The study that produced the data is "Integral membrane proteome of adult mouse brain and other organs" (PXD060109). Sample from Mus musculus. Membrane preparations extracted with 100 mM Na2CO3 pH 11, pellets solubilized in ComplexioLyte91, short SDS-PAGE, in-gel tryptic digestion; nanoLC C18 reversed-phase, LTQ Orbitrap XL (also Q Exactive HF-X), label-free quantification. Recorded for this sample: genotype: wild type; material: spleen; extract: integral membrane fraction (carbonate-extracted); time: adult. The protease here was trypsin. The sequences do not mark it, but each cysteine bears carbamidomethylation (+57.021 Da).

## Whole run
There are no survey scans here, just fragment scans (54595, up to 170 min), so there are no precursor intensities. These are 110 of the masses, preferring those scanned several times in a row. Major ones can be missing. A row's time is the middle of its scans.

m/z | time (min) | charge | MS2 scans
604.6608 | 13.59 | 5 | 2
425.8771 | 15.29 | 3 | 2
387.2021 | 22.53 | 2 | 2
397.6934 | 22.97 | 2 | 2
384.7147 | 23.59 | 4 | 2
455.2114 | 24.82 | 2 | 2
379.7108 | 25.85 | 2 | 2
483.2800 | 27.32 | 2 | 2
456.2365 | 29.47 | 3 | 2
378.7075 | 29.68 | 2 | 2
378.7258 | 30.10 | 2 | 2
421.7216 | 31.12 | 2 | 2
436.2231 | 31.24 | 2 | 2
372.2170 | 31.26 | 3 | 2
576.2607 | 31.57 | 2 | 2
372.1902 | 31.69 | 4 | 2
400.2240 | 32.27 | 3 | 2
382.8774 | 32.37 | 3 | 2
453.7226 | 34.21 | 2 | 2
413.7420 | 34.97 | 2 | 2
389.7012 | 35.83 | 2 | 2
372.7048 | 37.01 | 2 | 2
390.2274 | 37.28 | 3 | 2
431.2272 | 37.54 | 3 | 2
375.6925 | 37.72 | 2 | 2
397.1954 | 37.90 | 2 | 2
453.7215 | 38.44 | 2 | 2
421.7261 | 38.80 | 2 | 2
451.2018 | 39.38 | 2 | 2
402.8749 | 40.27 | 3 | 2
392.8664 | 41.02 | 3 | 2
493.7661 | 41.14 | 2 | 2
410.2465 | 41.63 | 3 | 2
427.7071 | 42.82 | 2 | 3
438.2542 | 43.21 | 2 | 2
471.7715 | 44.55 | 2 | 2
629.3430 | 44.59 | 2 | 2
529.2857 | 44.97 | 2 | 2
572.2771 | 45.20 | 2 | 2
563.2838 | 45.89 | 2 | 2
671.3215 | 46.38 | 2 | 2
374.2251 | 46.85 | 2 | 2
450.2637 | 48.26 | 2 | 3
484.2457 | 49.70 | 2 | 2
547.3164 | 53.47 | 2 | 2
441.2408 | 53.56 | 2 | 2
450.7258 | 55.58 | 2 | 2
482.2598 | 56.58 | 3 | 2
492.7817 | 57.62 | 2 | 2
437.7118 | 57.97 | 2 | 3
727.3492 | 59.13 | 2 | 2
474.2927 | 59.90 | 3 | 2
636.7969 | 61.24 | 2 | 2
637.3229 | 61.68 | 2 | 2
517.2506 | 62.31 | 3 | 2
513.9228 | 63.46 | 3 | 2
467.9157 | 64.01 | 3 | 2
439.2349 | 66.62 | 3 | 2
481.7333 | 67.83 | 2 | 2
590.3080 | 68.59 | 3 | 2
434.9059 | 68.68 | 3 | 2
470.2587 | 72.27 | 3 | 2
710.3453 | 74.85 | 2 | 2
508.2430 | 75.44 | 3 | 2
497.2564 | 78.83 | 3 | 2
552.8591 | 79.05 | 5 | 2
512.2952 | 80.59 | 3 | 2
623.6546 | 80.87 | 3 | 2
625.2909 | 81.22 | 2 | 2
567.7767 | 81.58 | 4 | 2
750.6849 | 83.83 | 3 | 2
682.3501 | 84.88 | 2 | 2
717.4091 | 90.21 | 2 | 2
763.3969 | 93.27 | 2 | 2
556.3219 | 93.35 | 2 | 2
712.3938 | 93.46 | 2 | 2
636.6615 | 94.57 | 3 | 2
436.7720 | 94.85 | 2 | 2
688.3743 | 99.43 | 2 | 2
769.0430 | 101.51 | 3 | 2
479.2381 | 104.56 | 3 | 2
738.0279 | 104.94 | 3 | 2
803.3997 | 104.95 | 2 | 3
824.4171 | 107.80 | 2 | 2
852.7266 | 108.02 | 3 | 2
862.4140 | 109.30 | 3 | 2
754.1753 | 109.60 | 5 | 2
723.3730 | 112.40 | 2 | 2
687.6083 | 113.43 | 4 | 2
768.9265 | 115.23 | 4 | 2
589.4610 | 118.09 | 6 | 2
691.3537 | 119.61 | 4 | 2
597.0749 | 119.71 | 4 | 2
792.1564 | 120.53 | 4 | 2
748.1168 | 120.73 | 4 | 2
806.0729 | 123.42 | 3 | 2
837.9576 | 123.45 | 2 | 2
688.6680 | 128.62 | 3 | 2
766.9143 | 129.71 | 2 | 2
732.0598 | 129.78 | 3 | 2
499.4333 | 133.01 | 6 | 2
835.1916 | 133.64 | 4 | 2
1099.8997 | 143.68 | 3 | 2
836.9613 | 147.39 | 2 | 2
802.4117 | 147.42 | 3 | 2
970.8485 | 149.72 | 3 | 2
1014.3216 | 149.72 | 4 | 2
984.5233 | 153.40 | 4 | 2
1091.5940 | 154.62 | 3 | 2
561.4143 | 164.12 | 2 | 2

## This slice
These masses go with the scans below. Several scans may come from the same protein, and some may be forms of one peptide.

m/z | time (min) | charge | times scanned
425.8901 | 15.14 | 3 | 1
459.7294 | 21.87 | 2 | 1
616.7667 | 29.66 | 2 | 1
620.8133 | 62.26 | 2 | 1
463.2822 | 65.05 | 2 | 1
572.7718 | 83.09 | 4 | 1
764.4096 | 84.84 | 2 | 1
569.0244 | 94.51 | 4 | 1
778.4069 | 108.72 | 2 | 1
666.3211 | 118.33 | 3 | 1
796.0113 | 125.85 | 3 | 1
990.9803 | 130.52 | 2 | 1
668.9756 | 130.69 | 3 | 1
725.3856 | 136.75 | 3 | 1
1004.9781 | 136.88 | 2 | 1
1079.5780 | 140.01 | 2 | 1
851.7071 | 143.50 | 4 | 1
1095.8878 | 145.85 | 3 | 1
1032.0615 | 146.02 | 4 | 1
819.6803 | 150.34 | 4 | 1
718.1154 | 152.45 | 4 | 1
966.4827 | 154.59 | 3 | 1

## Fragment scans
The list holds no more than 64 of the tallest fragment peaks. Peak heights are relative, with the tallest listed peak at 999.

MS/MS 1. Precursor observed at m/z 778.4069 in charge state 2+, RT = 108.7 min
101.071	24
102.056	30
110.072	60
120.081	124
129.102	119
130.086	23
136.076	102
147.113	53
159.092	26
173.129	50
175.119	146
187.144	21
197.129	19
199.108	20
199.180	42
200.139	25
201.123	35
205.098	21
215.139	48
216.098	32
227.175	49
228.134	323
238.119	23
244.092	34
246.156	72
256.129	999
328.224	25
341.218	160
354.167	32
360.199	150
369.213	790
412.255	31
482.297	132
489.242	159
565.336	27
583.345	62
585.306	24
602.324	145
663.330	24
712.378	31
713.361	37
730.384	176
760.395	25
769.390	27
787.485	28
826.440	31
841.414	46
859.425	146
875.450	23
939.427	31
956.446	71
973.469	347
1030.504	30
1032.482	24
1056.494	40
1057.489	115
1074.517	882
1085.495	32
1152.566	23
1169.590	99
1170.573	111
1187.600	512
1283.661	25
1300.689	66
Proposed peptides:
1) [Formyl]-NILLTNEQLENAR (90%)
Peak identities: 101.071 is immonium Q | 102.056 is immonium E | 175.119 is y1 | 187.144 is internal LT-CO | 197.129 is internal LT-H2O | 199.180 is internal IL-CO | 215.139 is internal LT | 216.098 is internal TN | 227.175 is internal IL | 228.134 is a2 | 238.119 is b2-H2O | 244.092 is internal NE | 246.156 is y2 | 256.129 is b2 | 328.224 is internal LLT | 341.218 is a3 | 360.199 is y3 | 369.213 is b3 | 482.297 is b4 | 489.242 is y4 | 565.336 is b5-H2O | 583.345 is b5 | 602.324 is y5 | 712.378 is y6-H2O | 713.361 is y6-NH3 | 730.384 is y6 | 841.414 is y7-H2O | 859.425 is y7 | 956.446 is y8-NH3 | 973.469 is y8 | 1057.489 is y9-NH3 | 1074.517 is y9 | 1169.590 is y10-H2O | 1170.573 is y10-NH3 | 1187.600 is y10 | 1283.661 is y11-NH3 | 1300.689 is y11

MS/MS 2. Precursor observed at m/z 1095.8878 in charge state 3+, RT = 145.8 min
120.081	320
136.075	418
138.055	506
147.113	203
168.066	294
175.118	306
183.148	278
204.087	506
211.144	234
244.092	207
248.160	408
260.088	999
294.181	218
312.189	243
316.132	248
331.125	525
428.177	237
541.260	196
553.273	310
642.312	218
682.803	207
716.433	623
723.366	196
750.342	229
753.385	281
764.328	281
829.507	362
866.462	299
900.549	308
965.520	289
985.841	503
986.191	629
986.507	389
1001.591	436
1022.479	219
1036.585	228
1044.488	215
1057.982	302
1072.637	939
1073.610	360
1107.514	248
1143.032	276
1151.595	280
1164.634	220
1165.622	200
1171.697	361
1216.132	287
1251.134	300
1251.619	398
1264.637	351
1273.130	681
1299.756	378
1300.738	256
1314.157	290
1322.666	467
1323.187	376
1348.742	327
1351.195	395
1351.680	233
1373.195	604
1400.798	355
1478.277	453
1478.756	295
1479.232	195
Proposed peptides:
1) SGDAPLTVNELGTAYVSATTGAVATALGLNALTK with a calcium ion in place of two protons (+37.947 Da); the site is not settled (90%)
Peak identities: 136.075 is immonium Y | 147.113 is y1 | 183.148 is internal PL-CO | 211.144 is internal PL | 244.092 is internal GDA | 248.160 is y2 | 260.088 is b3 | 294.181 is internal PLT-H2O | 312.189 is internal PLT | 331.125 is b4 | 428.177 is b5 | 541.260 is b6 | 642.312 is b7 | 716.433 is y7 | 723.366 is b8-H2O | 829.507 is y8 | 900.549 is y9 | 1001.591 is y10 | 1072.637 is y11 | 1171.697 is y12 | 1216.132 is y25(2+) | 1264.637 is y26-NH3(2+) | 1273.130 is y26(2+) | 1299.756 is y14 | 1314.157 is y27-NH3(2+) | 1322.666 is y27(2+) | 1373.195 is y28(2+) | 1400.798 is y15 | 1478.277 is y30(2+)

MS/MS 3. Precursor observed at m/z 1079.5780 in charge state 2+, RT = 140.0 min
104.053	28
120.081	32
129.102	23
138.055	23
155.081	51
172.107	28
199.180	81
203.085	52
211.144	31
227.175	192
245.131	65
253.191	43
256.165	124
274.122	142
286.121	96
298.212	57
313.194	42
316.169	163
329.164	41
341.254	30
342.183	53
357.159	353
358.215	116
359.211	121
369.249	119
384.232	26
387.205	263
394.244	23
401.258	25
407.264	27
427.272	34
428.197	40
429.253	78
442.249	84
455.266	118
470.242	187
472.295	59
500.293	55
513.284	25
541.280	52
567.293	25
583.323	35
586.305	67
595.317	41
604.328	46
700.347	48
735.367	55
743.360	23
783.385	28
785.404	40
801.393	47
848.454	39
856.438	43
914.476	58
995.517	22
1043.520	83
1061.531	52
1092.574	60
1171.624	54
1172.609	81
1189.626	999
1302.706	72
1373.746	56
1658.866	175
Proposed peptides:
1) ILMAAPGMAIPPFIMNTLEK (99%)
Peak identities: 104.053 is immonium M | 120.081 is immonium F | 129.102 is y1-H2O | 155.081 is internal PG | 199.180 is a2 | 203.085 is internal MA | 211.144 is internal IP | 227.175 is b2 | 245.131 is internal LM | 274.122 is internal MAA | 286.121 is internal PGM | 316.169 is internal LMA | 342.183 is internal PPF | 357.159 is internal APGM | 358.215 is b3 | 387.205 is internal LMAA | 401.258 is a4 | 429.253 is b4 | 455.266 is internal IPPF | 470.242 is internal PGMAI | 472.295 is a5 | 500.293 is b5 | 567.293 is internal PGMAIP | 586.305 is internal PPFIM | 595.317 is y10(2+) | 604.328 is y5 | 700.347 is internal PPFIMN | 735.367 is y6 | 785.404 is b8 | 848.454 is y7 | 856.438 is b9 | 995.517 is y8 | 1092.574 is y9 | 1171.624 is y10-H2O | 1172.609 is y10-NH3 | 1189.626 is y10 | 1302.706 is y11 | 1373.746 is y12 | 1658.866 is y15

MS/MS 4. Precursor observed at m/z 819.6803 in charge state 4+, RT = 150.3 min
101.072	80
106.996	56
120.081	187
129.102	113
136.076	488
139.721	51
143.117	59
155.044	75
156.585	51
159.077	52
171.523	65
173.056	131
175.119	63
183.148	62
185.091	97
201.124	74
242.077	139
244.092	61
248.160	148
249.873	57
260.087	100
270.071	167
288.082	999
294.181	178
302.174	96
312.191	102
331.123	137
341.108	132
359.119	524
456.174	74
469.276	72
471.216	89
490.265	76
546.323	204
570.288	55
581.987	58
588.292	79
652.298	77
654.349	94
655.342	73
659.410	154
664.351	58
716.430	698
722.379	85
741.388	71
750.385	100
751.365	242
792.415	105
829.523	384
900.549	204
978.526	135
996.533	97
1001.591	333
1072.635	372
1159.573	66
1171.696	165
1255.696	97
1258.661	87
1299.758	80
Proposed peptides:
1) [Formyl]-SGDAPLTVNELGTAYVSATTGAVATALGLNALTK (30%)
2) S[Formyl]GDAPLTVNELGTAYVSATTGAVATALGLNALTK (5%)
3) anything else (65%)
Peak identities under the best match: 129.102 is y1-H2O | 136.076 is immonium Y | 155.044 is b2-H2O | 159.077 is internal GT | 173.056 is b2 | 201.124 is internal TV | 244.092 is internal NE | 248.160 is y2 | 260.087 is a3 | 270.071 is b3-H2O | 288.082 is b3 | 294.181 is internal PLT-H2O | 312.191 is internal PLT | 331.123 is a4 | 341.108 is b4-H2O | 359.119 is b4 | 456.174 is b5 | 546.323 is y5 | 652.298 is b7-H2O | 654.349 is internal PLTVNE | 659.410 is y6 | 716.430 is y7 | 751.365 is b8-H2O | 829.523 is y8 | 900.549 is y9 | 1001.591 is y10 | 1072.635 is y11 | 1171.696 is y12 | 1299.758 is y14

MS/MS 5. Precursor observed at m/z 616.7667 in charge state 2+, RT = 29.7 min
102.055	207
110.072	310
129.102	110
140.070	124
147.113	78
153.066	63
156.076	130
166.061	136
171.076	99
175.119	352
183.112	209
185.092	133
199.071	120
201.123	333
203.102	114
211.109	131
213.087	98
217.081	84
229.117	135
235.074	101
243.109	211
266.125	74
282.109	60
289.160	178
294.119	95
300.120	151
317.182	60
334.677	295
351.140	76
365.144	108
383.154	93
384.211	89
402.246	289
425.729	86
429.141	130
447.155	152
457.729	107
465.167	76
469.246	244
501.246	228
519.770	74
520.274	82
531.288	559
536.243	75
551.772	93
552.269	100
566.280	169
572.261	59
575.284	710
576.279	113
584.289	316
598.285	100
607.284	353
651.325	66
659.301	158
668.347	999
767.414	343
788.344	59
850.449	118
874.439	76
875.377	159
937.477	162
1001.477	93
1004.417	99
Proposed peptides: unassigned
Some peaks fit a peptide that may have been co-isolated: ETSM[Oxidation]VHELNR (2+), giving 175.119 is y1 | 289.160 is y2 | 402.246 is y3 | 465.167 is b4 | 531.288 is y4 | 668.347 is y5 | 767.414 is y6 | 1001.477 is y8

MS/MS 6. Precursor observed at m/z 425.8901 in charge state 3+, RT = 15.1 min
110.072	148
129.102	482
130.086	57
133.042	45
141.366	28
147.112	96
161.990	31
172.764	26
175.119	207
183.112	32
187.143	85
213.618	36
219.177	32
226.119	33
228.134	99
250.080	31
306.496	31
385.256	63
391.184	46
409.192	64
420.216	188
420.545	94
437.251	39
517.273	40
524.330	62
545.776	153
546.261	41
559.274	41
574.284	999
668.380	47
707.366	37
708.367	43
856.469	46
Proposed peptides:
1) KGGCTSGSRPLR (98%)
Peak identities: 133.042 is immonium C(cam) | 175.119 is y1 | 226.119 is b3-NH3 | 385.256 is y3 | 420.216 is precursor-NH3(3+) | 437.251 is y8(2+) | 524.330 is y4-NH3 | 545.776 is y10(2+) | 574.284 is y11(2+) | 668.380 is y6-NH3 | 856.469 is y8-NH3

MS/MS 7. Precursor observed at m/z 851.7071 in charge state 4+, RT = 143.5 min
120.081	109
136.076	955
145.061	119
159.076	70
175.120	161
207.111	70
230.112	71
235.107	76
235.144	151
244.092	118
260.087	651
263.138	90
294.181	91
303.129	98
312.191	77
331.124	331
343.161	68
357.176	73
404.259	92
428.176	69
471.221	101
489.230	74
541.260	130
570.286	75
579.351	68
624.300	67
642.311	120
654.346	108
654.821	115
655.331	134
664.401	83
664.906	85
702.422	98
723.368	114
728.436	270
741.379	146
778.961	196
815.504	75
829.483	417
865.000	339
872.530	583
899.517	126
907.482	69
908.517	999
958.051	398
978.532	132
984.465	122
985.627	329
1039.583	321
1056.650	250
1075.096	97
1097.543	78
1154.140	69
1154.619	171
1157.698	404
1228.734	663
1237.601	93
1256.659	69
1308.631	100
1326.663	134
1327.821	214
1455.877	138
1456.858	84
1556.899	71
Against scan 2, the neutral mass is about 118.16 Da heavier. Shared peaks include scan 2's b3, b4, b5, b6 and b7.
Proposed peptides:
1) SGDAPLTVNELGTAYVSATTGAVATALGLNALTKR (99%)
Peak identities: 136.076 is immonium Y | 145.061 is b2 | 159.076 is internal GT | 175.120 is y1 | 207.111 is internal AY-CO | 230.112 is internal GTA | 235.107 is internal AY | 235.144 is internal YV-CO | 244.092 is internal NE | 260.087 is b3 | 263.138 is internal YV | 294.181 is internal PLT-H2O | 303.129 is a4 | 312.191 is internal PLT | 331.124 is b4 | 343.161 is internal VNE | 357.176 is internal NEL | 404.259 is y3 | 428.176 is b5 | 541.260 is b6 | 579.351 is y11(2+) | 624.300 is b7-H2O | 642.311 is b7 | 654.346 is internal PLTVNE | 664.401 is y13(2+) | 664.906 is y13(2+) 13C | 702.422 is y6 | 723.368 is b8-H2O | 728.436 is y15(2+) | 741.379 is b8 | 778.961 is y16(2+) | 815.504 is y7 | 829.483 is y17(2+) | 865.000 is y18(2+) | 872.530 is y8 | 899.517 is y19-H2O(2+) | 908.517 is y19(2+) | 958.051 is y20(2+) | 984.465 is b10 | 985.627 is y9 | 1039.583 is y21(2+) | 1056.650 is y10 | 1075.096 is y22(2+) | 1097.543 is b11 | 1154.140 is y24(2+) | 1157.698 is y11 | 1228.734 is y12 | 1237.601 is b13-H2O | 1308.631 is b14-H2O | 1326.663 is b14 | 1327.821 is y13 | 1455.877 is y15 | 1556.899 is y16

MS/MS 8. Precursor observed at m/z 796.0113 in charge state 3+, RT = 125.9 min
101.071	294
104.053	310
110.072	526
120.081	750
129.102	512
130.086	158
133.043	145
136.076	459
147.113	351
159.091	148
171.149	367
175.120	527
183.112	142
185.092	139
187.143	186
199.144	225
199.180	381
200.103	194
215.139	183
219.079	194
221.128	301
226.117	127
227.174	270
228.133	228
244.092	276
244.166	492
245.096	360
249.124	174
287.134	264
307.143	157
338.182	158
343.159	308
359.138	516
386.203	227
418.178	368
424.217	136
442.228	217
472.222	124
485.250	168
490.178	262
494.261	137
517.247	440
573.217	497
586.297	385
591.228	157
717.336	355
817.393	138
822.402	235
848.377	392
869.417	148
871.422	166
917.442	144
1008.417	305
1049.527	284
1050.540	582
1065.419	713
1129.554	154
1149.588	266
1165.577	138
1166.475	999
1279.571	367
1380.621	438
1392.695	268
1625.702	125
Proposed peptides:
1) MSAQVPM[Oxidation]NMTITGCMMTFYR (75%)
2) MSAQVPMNM[Oxidation]TITGCMMTFYR (25%)
Peak identities under the best match: 101.071 is immonium Q | 104.053 is immonium M | 120.081 is immonium F | 133.043 is immonium C(cam) | 136.076 is immonium Y | 175.120 is y1 | 219.079 is b2 | 287.134 is internal SAQ | 338.182 is y2 | 359.138 is internal PM[Oxidation]N | 386.203 is internal SAQV | 418.178 is b4 | 472.222 is internal QVPM[Oxidation] | 485.250 is y3 | 490.178 is internal PM[Oxidation]NM | 517.247 is b5 | 586.297 is y4 | 591.228 is internal PM[Oxidation]NMT | 717.336 is y5 | 848.377 is y6 | 1008.417 is y7 | 1065.419 is y8 | 1166.475 is y9 | 1279.571 is y10 | 1380.621 is y11 | 1625.702 is y13

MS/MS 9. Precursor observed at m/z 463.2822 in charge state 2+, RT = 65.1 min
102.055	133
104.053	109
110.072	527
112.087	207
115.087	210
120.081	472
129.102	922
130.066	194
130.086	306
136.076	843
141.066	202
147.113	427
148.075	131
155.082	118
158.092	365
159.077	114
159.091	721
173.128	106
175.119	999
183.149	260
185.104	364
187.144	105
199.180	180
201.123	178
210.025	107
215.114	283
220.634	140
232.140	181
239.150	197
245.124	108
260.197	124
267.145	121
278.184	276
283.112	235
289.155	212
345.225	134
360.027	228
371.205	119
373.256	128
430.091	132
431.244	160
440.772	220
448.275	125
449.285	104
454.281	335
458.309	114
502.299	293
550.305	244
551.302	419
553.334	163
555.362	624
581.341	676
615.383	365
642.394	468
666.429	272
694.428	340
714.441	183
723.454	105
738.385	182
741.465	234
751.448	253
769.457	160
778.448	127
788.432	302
Proposed peptides:
1) [Formyl]-RVSPLIGR (90%)
Peak identities: 112.087 is immonium R-NH3 | 158.092 is y1-NH3 | 175.119 is y1 | 185.104 is b1 | 215.114 is y2-NH3 | 232.140 is y2 | 267.145 is b2-NH3 | 278.184 is y5(2+) | 345.225 is y3 | 371.205 is b3 | 454.281 is precursor-H2O(2+) | 458.309 is y4 | 555.362 is y5 | 581.341 is b5 | 642.394 is y6 | 666.429 is a6 | 694.428 is b6 | 723.454 is y7-H2O | 741.465 is y7 | 751.448 is b7

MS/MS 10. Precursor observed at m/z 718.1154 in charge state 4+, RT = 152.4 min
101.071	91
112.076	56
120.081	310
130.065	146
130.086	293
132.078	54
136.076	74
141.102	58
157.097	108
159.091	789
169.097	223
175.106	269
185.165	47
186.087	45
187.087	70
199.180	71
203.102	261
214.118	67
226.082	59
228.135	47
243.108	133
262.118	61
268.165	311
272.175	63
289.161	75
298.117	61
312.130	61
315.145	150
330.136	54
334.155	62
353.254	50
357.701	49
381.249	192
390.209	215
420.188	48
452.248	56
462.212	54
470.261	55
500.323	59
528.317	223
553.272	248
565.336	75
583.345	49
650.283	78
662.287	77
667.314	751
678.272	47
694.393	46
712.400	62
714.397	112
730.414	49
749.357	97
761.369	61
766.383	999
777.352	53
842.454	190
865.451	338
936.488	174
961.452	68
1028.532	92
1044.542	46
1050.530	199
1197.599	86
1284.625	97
Proposed peptides:
1) TTPAVLFWQWINQSFNAVVNYTNR (99%)
Peak identities: 101.071 is immonium Q | 120.081 is immonium F | 136.076 is immonium Y | 141.102 is internal PA-CO | 159.091 is immonium W | 169.097 is internal PA | 175.106 is a2 | 186.087 is internal NA | 203.102 is b2 | 214.118 is internal VN | 228.135 is internal IN | 243.108 is internal NQ | 262.118 is internal FN | 268.165 is internal PAV | 289.161 is y2 | 315.145 is internal WQ | 334.155 is internal FW | 381.249 is internal PAVL | 390.209 is y3 | 420.188 is internal SFNA | 452.248 is b5-H2O | 462.212 is internal FWQ | 470.261 is b5 | 528.317 is internal PAVLF | 553.272 is y4 | 565.336 is b6-H2O | 583.345 is b6 | 650.283 is y5-NH3 | 667.314 is y5 | 712.400 is b7-H2O | 714.397 is internal PAVLFW | 730.414 is b7 | 749.357 is y6-NH3 | 766.383 is y6 | 865.451 is y7 | 936.488 is y8 | 1044.542 is b9 | 1050.530 is y9 | 1197.599 is y10 | 1284.625 is y11

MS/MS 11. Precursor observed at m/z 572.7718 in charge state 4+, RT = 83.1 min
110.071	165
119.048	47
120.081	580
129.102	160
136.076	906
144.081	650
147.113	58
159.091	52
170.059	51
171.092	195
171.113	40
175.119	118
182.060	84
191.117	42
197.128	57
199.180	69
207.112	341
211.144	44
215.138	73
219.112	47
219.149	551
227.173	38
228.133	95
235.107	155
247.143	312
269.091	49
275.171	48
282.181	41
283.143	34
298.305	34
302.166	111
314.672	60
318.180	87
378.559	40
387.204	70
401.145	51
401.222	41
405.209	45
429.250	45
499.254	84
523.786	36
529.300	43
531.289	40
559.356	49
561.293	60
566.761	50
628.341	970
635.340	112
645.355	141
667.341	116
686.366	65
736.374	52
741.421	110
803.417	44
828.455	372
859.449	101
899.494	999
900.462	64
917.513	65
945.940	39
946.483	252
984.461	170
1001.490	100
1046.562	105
Proposed peptides:
1) YAYDSAFHPDTGEKM[Oxidation]TLIGR (90%)
Peak identities: 110.071 is immonium H | 120.081 is immonium F | 136.076 is immonium Y | 175.119 is y1 | 207.112 is a2 | 235.107 is b2 | 559.356 is y5 | 635.340 is y12-CH4SO(2+) | 667.341 is y12(2+) | 945.940 is y17(2+)
Another precursor seems to contribute: VFASLPQVER (2+), giving 247.143 is b2 | 318.180 is b3 | 405.209 is b4 | 531.289 is y4 | 628.341 is y5 | 741.421 is y6 | 828.455 is y7 | 899.494 is y8 | 1046.562 is y9

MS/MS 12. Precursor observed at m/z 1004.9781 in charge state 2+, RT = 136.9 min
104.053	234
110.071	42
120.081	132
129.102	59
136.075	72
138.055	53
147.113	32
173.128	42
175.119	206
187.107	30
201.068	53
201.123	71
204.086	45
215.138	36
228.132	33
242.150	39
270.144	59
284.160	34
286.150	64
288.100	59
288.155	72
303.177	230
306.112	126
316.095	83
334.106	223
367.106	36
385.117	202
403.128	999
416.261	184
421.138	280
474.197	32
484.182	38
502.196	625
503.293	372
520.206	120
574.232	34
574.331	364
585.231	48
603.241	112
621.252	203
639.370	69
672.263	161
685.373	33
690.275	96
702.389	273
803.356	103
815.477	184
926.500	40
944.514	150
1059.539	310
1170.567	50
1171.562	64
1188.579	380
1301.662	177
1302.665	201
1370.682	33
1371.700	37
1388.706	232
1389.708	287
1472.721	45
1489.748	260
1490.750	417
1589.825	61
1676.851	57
Proposed peptides:
1) [Formyl]-SSMSVTSLEDELQASIQR (65%)
2) S[Formyl]SMSVTSLEDELQASIQR (5%)
3) SS[Formyl]MSVTSLEDELQASIQR (5%)
4) SSMS[Formyl]VTSLEDELQASIQR (5%)
Peak identities under the best match: 104.053 is immonium M | 173.128 is internal VT-CO | 175.119 is y1 | 187.107 is internal SV | 201.123 is internal VT | 242.150 is internal LQ | 270.144 is internal SVT-H2O | 286.150 is y2-NH3 | 288.155 is internal SVT | 303.177 is y2 | 306.112 is a3 | 316.095 is b3-H2O | 334.106 is b3 | 403.128 is b4-H2O | 416.261 is y3 | 421.138 is b4 | 502.196 is b5-H2O | 503.293 is y4 | 520.206 is b5 | 574.331 is y5 | 603.241 is b6-H2O | 621.252 is b6 | 690.275 is b7-H2O | 702.389 is y6 | 803.356 is b8-H2O | 815.477 is y7 | 926.500 is y8-H2O | 944.514 is y8 | 1059.539 is y9 | 1170.567 is y10-H2O | 1171.562 is y10-NH3 | 1188.579 is y10 | 1301.662 is y11 | 1302.665 is y11 13C | 1370.682 is y12-H2O | 1388.706 is y12 | 1389.708 is y12 13C | 1472.721 is y13-NH3 | 1489.748 is y13 | 1490.750 is y13 13C

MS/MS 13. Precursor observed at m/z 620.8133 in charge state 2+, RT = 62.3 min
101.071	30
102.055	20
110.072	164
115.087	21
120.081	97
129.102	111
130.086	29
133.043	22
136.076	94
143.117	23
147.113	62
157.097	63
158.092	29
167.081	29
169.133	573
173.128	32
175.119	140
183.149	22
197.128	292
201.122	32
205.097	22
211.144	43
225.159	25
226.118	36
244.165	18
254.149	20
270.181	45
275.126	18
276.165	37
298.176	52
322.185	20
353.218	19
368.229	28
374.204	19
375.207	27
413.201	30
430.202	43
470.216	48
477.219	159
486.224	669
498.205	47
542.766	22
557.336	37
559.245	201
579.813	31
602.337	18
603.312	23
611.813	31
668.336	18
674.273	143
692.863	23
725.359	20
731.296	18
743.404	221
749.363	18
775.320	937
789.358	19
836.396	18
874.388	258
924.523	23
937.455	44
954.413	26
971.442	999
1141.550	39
Proposed peptides:
1) VGIPVTDEN[Ammonia-loss]GTR (75%)
2) anything else (25%)
Peak identities: 102.055 is immonium E | 129.102 is a2 | 157.097 is b2 | 158.092 is y1-NH3 | 169.133 is internal PV-CO | 173.128 is internal VT-CO | 175.119 is y1 | 183.149 is internal IP-CO | 197.128 is internal PV | 201.122 is internal VT | 211.144 is internal IP | 270.181 is b3 | 276.165 is y2 | 298.176 is internal PVT | 413.201 is internal PVTD | 430.202 is y4 | 477.219 is y9-H2O(2+) | 486.224 is y9(2+) | 542.766 is y10(2+) | 559.245 is y5 | 674.273 is y6 | 775.320 is y7 | 874.388 is y8 | 954.413 is y9-NH3 | 971.442 is y9 | 1141.550 is y11

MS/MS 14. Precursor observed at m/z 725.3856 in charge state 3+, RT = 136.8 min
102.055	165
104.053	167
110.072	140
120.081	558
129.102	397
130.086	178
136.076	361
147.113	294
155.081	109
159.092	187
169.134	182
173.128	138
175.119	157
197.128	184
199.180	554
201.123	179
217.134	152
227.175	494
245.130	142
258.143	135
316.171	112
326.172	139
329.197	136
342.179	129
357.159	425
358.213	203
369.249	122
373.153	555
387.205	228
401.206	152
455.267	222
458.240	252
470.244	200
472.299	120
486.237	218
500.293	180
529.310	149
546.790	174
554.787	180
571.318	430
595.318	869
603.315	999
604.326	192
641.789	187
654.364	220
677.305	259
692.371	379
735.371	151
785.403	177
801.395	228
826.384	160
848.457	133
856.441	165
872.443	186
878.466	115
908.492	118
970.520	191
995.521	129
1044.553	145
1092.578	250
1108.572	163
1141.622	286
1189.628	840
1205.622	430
Relative to scan 3, the neutral mass is about 15.99 Da heavier. Recurring here: scan 3's b5, y5, y6, y7, y8, y9, y10 and y10(2+). Moved by the same mass: scan 3's b8 to 801.395, b9 to 872.443.
Proposed peptides:
1) ILMAAPGM[Oxidation]AIPPFIMNTLEK (99%)
Peak identities: 102.055 is immonium E | 104.053 is immonium M | 120.081 is immonium F | 129.102 is y1-H2O | 130.086 is y1-NH3 | 147.113 is y1 | 199.180 is a2 | 227.175 is b2 | 258.143 is y2-H2O | 316.171 is internal LMA | 342.179 is internal PPF | 358.213 is b3 | 373.153 is internal APGM[Oxidation] | 387.205 is internal LMAA | 455.267 is internal IPPF | 486.237 is internal PGM[Oxidation]AI | 500.293 is b5 | 546.790 is y9(2+) | 595.318 is y10(2+) | 604.326 is y5 | 654.364 is b7 | 735.371 is y6 | 801.395 is b8 | 848.457 is y7 | 872.443 is b9 | 995.521 is y8 | 1092.578 is y9 | 1189.628 is y10

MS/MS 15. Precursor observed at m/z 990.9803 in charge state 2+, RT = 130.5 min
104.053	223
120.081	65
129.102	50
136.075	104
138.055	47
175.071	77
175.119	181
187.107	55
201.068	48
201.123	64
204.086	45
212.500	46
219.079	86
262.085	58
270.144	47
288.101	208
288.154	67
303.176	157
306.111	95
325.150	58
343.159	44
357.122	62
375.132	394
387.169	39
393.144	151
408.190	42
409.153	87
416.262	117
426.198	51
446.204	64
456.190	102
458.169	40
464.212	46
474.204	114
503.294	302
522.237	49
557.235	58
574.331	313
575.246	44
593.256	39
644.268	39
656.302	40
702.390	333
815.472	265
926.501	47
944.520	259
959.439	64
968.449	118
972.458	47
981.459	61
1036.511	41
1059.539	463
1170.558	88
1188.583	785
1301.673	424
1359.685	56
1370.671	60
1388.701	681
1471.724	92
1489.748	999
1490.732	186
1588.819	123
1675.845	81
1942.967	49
Proposed peptides:
1) SSMSVTSLEDELQASIQR (99%)
Peak identities: 104.053 is immonium M | 175.071 is b2 | 175.119 is y1 | 187.107 is internal SV | 201.068 is internal SM-H2O | 201.123 is internal VT | 219.079 is internal SM | 270.144 is internal SVT-H2O | 288.101 is b3-H2O | 288.154 is internal SVT | 303.176 is y2 | 306.111 is b3 | 375.132 is b4-H2O | 393.144 is b4 | 416.262 is y3 | 474.204 is b5-H2O | 503.294 is y4 | 574.331 is y5 | 575.246 is b6-H2O | 593.256 is b6 | 702.390 is y6 | 815.472 is y7 | 926.501 is y8-H2O | 944.520 is y8 | 1059.539 is y9 | 1188.583 is y10 | 1301.673 is y11 | 1388.701 is y12 | 1489.748 is y13 | 1588.819 is y14 | 1675.845 is y15

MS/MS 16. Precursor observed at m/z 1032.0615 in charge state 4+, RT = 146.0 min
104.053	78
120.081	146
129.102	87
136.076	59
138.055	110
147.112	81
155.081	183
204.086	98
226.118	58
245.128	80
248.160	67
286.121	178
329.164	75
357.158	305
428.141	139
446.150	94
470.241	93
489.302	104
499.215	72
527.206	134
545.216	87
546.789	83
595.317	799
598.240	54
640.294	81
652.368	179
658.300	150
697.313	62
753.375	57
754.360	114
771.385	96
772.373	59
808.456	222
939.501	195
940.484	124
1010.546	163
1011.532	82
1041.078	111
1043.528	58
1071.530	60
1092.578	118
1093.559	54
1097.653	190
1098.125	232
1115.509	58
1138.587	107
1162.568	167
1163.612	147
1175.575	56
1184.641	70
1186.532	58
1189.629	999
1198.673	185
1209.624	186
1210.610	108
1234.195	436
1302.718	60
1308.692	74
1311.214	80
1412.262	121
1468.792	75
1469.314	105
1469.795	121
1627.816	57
Compared with scan 3, this peptide measures about 1967.08 Da heavier. The peaks in common include that scan's y9, y10, y10(2+) and y11.
Proposed peptides:
1) LGESTNAAKQAITQVVISRILMAAPGMAIPPFIMNTLEK (90%)
Peak identities: 104.053 is immonium M | 120.081 is immonium F | 129.102 is y1-H2O | 147.112 is y1 | 155.081 is internal PG | 226.118 is internal APG | 245.128 is internal PF | 286.121 is internal PGM | 357.158 is internal APGM | 470.241 is internal PGMAI | 546.789 is y9(2+) | 595.317 is y10(2+) | 1041.078 is b20(2+) | 1071.530 is b11 | 1092.578 is y9 | 1097.653 is b21(2+) | 1184.641 is b12 | 1189.629 is y10 | 1198.673 is b23(2+) | 1234.195 is b24(2+) | 1302.718 is y11 | 1311.214 is b26(2+) | 1412.262 is b28(2+) | 1468.792 is b29(2+)

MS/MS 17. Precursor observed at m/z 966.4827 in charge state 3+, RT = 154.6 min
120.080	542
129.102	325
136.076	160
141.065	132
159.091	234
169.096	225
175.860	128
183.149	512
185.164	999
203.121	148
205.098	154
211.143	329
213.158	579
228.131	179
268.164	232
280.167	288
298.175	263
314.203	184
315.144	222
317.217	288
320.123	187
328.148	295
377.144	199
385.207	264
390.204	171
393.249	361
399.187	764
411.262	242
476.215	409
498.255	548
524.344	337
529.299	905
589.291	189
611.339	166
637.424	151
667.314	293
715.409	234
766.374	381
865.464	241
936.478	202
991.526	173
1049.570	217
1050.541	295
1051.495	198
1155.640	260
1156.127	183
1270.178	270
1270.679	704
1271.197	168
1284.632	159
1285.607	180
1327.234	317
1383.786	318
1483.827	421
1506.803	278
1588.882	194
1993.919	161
Proposed peptides:
1) [Formyl]-TTPAVLFWQWINQSFNAVVNYTNR (40%)
2) anything else (60%)
Peak identities: 120.080 is immonium F | 136.076 is immonium Y | 159.091 is immonium W | 268.164 is internal PAV | 328.148 is b3 | 390.204 is y3 | 399.187 is b4 | 498.255 is b5 | 611.339 is b6 | 667.314 is y5 | 766.374 is y6 | 865.464 is y7 | 936.478 is y8 | 1050.541 is y9 | 1284.632 is y11

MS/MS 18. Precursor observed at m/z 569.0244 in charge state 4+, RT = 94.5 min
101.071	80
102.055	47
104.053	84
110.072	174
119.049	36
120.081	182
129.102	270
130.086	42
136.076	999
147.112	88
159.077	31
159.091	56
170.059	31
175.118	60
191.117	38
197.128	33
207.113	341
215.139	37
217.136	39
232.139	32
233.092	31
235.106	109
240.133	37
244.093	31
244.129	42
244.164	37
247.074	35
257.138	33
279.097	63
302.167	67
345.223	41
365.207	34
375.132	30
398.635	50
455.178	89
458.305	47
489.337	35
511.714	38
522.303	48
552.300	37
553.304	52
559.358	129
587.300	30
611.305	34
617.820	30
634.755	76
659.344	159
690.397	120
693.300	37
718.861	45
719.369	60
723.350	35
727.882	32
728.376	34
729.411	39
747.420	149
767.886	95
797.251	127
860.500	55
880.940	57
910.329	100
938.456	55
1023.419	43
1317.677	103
Proposed peptides:
1) YAYDSAFHPDTGEKMTLIGR picked at isotope +1 (99%)
Peak identities: 102.055 is immonium E | 104.053 is immonium M | 110.072 is immonium H | 120.081 is immonium F | 136.076 is immonium Y | 159.077 is internal SA | 175.118 is y1 | 197.128 is internal TL-H2O | 207.113 is a2 | 215.139 is internal TL | 232.139 is y2 | 235.106 is b2 | 279.097 is internal YD | 345.223 is y3 | 458.305 is y4 | 553.304 is y10(2+) | 559.358 is y5 | 587.300 is y16(3+) | 634.755 is b11(2+) | 659.344 is y12(2+) | 690.397 is y6 | 718.861 is y13-H2O(2+) | 719.369 is y13-NH3(2+) | 727.882 is y13(2+) | 1317.677 is y12

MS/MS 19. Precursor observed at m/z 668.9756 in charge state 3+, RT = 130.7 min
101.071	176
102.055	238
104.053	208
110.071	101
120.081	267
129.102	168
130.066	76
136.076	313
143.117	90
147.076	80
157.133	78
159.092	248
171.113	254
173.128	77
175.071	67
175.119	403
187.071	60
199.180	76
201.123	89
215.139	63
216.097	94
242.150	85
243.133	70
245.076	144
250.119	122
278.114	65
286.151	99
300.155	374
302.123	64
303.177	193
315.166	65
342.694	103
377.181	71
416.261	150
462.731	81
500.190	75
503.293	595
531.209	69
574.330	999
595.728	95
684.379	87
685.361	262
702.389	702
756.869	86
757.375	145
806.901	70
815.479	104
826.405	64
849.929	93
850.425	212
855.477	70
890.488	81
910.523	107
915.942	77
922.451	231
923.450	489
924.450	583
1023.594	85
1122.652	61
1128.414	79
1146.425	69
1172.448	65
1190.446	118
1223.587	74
Against scan 15, the neutral mass is about 23.96 Da heavier. Recurring here: that scan's b2, y1, y2, y3, y4, y5, y6 and y7.
Proposed peptides:
1) SSMSVTSLEDELQASIQR with an aluminium ion in place of three protons (+23.958 Da); the site is not settled (90%)
Peak identities: 101.071 is immonium Q | 102.055 is immonium E | 104.053 is immonium M | 147.076 is a2 | 173.128 is internal VT-CO | 175.071 is b2 | 175.119 is y1 | 201.123 is internal VT | 215.139 is internal EL-CO | 242.150 is internal LQ | 243.133 is internal EL | 245.076 is internal DE | 278.114 is a3 | 286.151 is y2-NH3 | 303.177 is y2 | 342.694 is y6-H2O(2+) | 416.261 is y3 | 503.293 is y4 | 574.330 is y5 | 684.379 is y6-H2O | 685.361 is y6-NH3 | 702.389 is y6 | 815.479 is y7 | 1190.446 is b11

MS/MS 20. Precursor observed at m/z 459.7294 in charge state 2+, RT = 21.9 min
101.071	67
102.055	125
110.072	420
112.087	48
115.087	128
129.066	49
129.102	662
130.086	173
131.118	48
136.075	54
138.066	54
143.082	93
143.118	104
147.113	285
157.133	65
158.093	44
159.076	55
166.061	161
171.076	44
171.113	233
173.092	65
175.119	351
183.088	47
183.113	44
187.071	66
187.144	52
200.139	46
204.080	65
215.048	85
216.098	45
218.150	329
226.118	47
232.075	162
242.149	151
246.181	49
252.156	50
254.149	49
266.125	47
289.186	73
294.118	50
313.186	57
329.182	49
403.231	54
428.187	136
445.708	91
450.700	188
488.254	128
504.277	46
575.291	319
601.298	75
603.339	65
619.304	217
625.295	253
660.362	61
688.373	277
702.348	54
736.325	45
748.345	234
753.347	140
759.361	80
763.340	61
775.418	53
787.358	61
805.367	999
Proposed peptides:
1) LGES[Formyl]TNAAK (85%)
2) anything else (15%)
Peak identities: 102.055 is immonium E | 129.102 is y1-H2O | 130.086 is y1-NH3 | 143.118 is a2 | 147.113 is y1 | 171.113 is b2 | 200.139 is y2-H2O | 218.150 is y2 | 289.186 is y3 | 403.231 is y4 | 504.277 is y5 | 601.298 is y6-H2O | 619.304 is y6 | 748.345 is y7 | 787.358 is y8-H2O | 805.367 is y8

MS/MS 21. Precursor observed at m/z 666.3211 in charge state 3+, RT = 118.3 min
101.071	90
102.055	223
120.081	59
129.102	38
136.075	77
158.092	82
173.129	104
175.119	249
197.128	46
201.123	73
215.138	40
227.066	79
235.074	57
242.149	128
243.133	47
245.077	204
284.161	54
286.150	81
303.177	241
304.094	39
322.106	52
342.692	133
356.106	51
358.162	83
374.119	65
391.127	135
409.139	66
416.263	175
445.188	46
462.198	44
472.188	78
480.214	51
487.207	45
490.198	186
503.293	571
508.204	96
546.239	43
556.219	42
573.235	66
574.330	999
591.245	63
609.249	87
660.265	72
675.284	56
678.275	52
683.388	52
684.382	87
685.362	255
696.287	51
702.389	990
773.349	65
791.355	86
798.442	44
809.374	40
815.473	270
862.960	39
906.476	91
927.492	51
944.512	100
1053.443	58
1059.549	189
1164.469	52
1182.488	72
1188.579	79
Compared with scan 15, this peptide measures about 16.00 Da heavier. The peaks in common include scan 15's y3, y4, y5, y6, y7, y8, y9 and y10. Moved by the same mass: that scan's b3 to 322.106, b4 to 409.139, b6 to 609.249.
Proposed peptides:
1) SSM[Oxidation]SVTSLEDELQASIQR (99%)
Peak identities: 101.071 is immonium Q | 102.055 is immonium E | 158.092 is y1-NH3 | 173.129 is internal VT-CO | 175.119 is y1 | 201.123 is internal VT | 215.138 is internal LE-CO | 227.066 is internal ED-H2O | 235.074 is internal SM[Oxidation] | 242.149 is internal LQ | 243.133 is internal LE | 245.077 is internal ED | 286.150 is y2-NH3 | 303.177 is y2 | 304.094 is b3-H2O | 322.106 is b3 | 342.692 is y6-H2O(2+) | 356.106 is internal EDE-H2O | 358.162 is internal LED | 374.119 is internal EDE | 391.127 is b4-H2O | 409.139 is b4 | 416.263 is y3 | 480.214 is a5 | 487.207 is internal LEDE | 490.198 is b5-H2O | 503.293 is y4 | 508.204 is b5 | 574.330 is y5 | 591.245 is b6-H2O | 609.249 is b6 | 678.275 is b7-H2O | 684.382 is y6-H2O | 685.362 is y6-NH3 | 696.287 is b7 | 702.389 is y6 | 791.355 is b8-H2O | 798.442 is y7-NH3 | 809.374 is b8 | 815.473 is y7 | 927.492 is y8-NH3 | 944.512 is y8 | 1053.443 is b10 | 1059.549 is y9 | 1164.469 is b11-H2O | 1182.488 is b11 | 1188.579 is y10

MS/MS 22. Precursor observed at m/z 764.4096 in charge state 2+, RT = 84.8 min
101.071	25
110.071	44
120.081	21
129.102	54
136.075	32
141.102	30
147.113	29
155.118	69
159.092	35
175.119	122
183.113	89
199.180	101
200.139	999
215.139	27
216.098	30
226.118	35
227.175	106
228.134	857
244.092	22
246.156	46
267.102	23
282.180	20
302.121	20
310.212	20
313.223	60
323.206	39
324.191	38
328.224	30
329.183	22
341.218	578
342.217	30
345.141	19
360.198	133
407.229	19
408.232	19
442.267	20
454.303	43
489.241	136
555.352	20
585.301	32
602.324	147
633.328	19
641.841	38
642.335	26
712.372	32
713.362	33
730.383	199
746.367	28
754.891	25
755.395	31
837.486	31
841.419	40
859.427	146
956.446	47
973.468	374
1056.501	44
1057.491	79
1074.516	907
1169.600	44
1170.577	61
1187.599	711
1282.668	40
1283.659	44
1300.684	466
Compared with scan 1, this peptide measures about 27.99 Da lighter. Shared peaks include that scan's y4, y5, y6, y7, y8, y9, y10 and y11. Moved by the same mass: that scan's b2 to 228.134, b3 to 341.218, b4 to 454.303, b5 to 555.352.
Proposed peptides:
1) NILLTNEQLENAR (99%)
Peak identities: 101.071 is immonium Q | 175.119 is y1 | 199.180 is internal IL-CO | 200.139 is a2 | 215.139 is internal LT | 216.098 is internal TN | 227.175 is internal IL | 228.134 is b2 | 244.092 is internal NE | 246.156 is y2 | 310.212 is internal LLT-H2O | 313.223 is a3 | 323.206 is b3-H2O | 324.191 is b3-NH3 | 328.224 is internal LLT | 329.183 is internal LTN | 341.218 is b3 | 345.141 is internal TNE | 360.198 is y3 | 442.267 is internal LLTN | 454.303 is b4 | 489.241 is y4 | 555.352 is b5 | 585.301 is y5-NH3 | 602.324 is y5 | 641.841 is y11-H2O(2+) | 642.335 is y11-NH3(2+) | 712.372 is y6-H2O | 713.362 is y6-NH3 | 730.383 is y6 | 841.419 is y7-H2O | 859.427 is y7 | 956.446 is y8-NH3 | 973.468 is y8 | 1056.501 is y9-H2O | 1057.491 is y9-NH3 | 1074.516 is y9 | 1169.600 is y10-H2O | 1170.577 is y10-NH3 | 1187.599 is y10 | 1282.668 is b11 | 1283.659 is y11-NH3 | 1300.684 is y11

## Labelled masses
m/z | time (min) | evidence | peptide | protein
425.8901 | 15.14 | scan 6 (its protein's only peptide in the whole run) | KGGCTSGSRPLR | Gimap3 (rests on one peptide)
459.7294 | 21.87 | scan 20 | LGES[Formyl]TNAAK | Sfxn1
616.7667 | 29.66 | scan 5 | no label | -
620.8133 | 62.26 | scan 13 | VGIPVTDEN[Ammonia-loss]GTR (uncertain) | Sfxn1, if the peptide is right
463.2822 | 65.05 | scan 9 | [Formyl]-RVSPLIGR | Sfxn1
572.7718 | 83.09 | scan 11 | YAYDSAFHPDTGEKM[Oxidation]TLIGR | Sfxn1
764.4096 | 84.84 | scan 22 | NILLTNEQLENAR | Sfxn1
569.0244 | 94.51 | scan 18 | YAYDSAFHPDTGEKMTLIGR picked at isotope +1 | Sfxn1
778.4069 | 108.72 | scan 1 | [Formyl]-NILLTNEQLENAR | Sfxn1
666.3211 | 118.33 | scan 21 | SSM[Oxidation]SVTSLEDELQASIQR | Sfxn1
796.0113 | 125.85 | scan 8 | MSAQVPM[Oxidation]NMTITGCMMTFYR (site uncertain) | Sfxn1
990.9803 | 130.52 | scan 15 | SSMSVTSLEDELQASIQR | Sfxn1
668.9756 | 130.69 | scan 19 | SSMSVTSLEDELQASIQR and an aluminium ion in place of three protons (+23.958 Da), position not fixed by the fragments | Sfxn1
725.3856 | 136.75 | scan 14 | ILMAAPGM[Oxidation]AIPPFIMNTLEK | Sfxn1
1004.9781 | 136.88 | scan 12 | [Formyl]-SSMSVTSLEDELQASIQR (site uncertain) | Sfxn1
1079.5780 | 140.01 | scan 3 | ILMAAPGMAIPPFIMNTLEK | Sfxn1
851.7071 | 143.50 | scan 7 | SGDAPLTVNELGTAYVSATTGAVATALGLNALTKR | Sfxn1
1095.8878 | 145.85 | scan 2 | SGDAPLTVNELGTAYVSATTGAVATALGLNALTK, carrying a calcium ion in place of two protons (+37.947 Da) at an undetermined site | Sfxn1
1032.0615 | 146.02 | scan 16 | LGESTNAAKQAITQVVISRILMAAPGMAIPPFIMNTLEK | Sfxn1
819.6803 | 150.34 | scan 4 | [Formyl]-SGDAPLTVNELGTAYVSATTGAVATALGLNALTK (only a guess) | Sfxn1, if the peptide is right
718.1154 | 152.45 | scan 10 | TTPAVLFWQWINQSFNAVVNYTNR | Sfxn1
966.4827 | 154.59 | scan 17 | [Formyl]-TTPAVLFWQWINQSFNAVVNYTNR (only a guess) | Sfxn1, if the peptide is right

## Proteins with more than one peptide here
- Scans 1, 2, 3, 7, 8, 9, 10, 11, 12, 14, 15, 16, 18, 19, 20, 21 and 22: 11 peptides of Sideroflexin-1 (Sfxn1, Q99JR1). These scans cover residues 36-48, 73-178, 215-253 and 291-308 of its 322 residues. Scans 4, 13 and 17 may belong here too.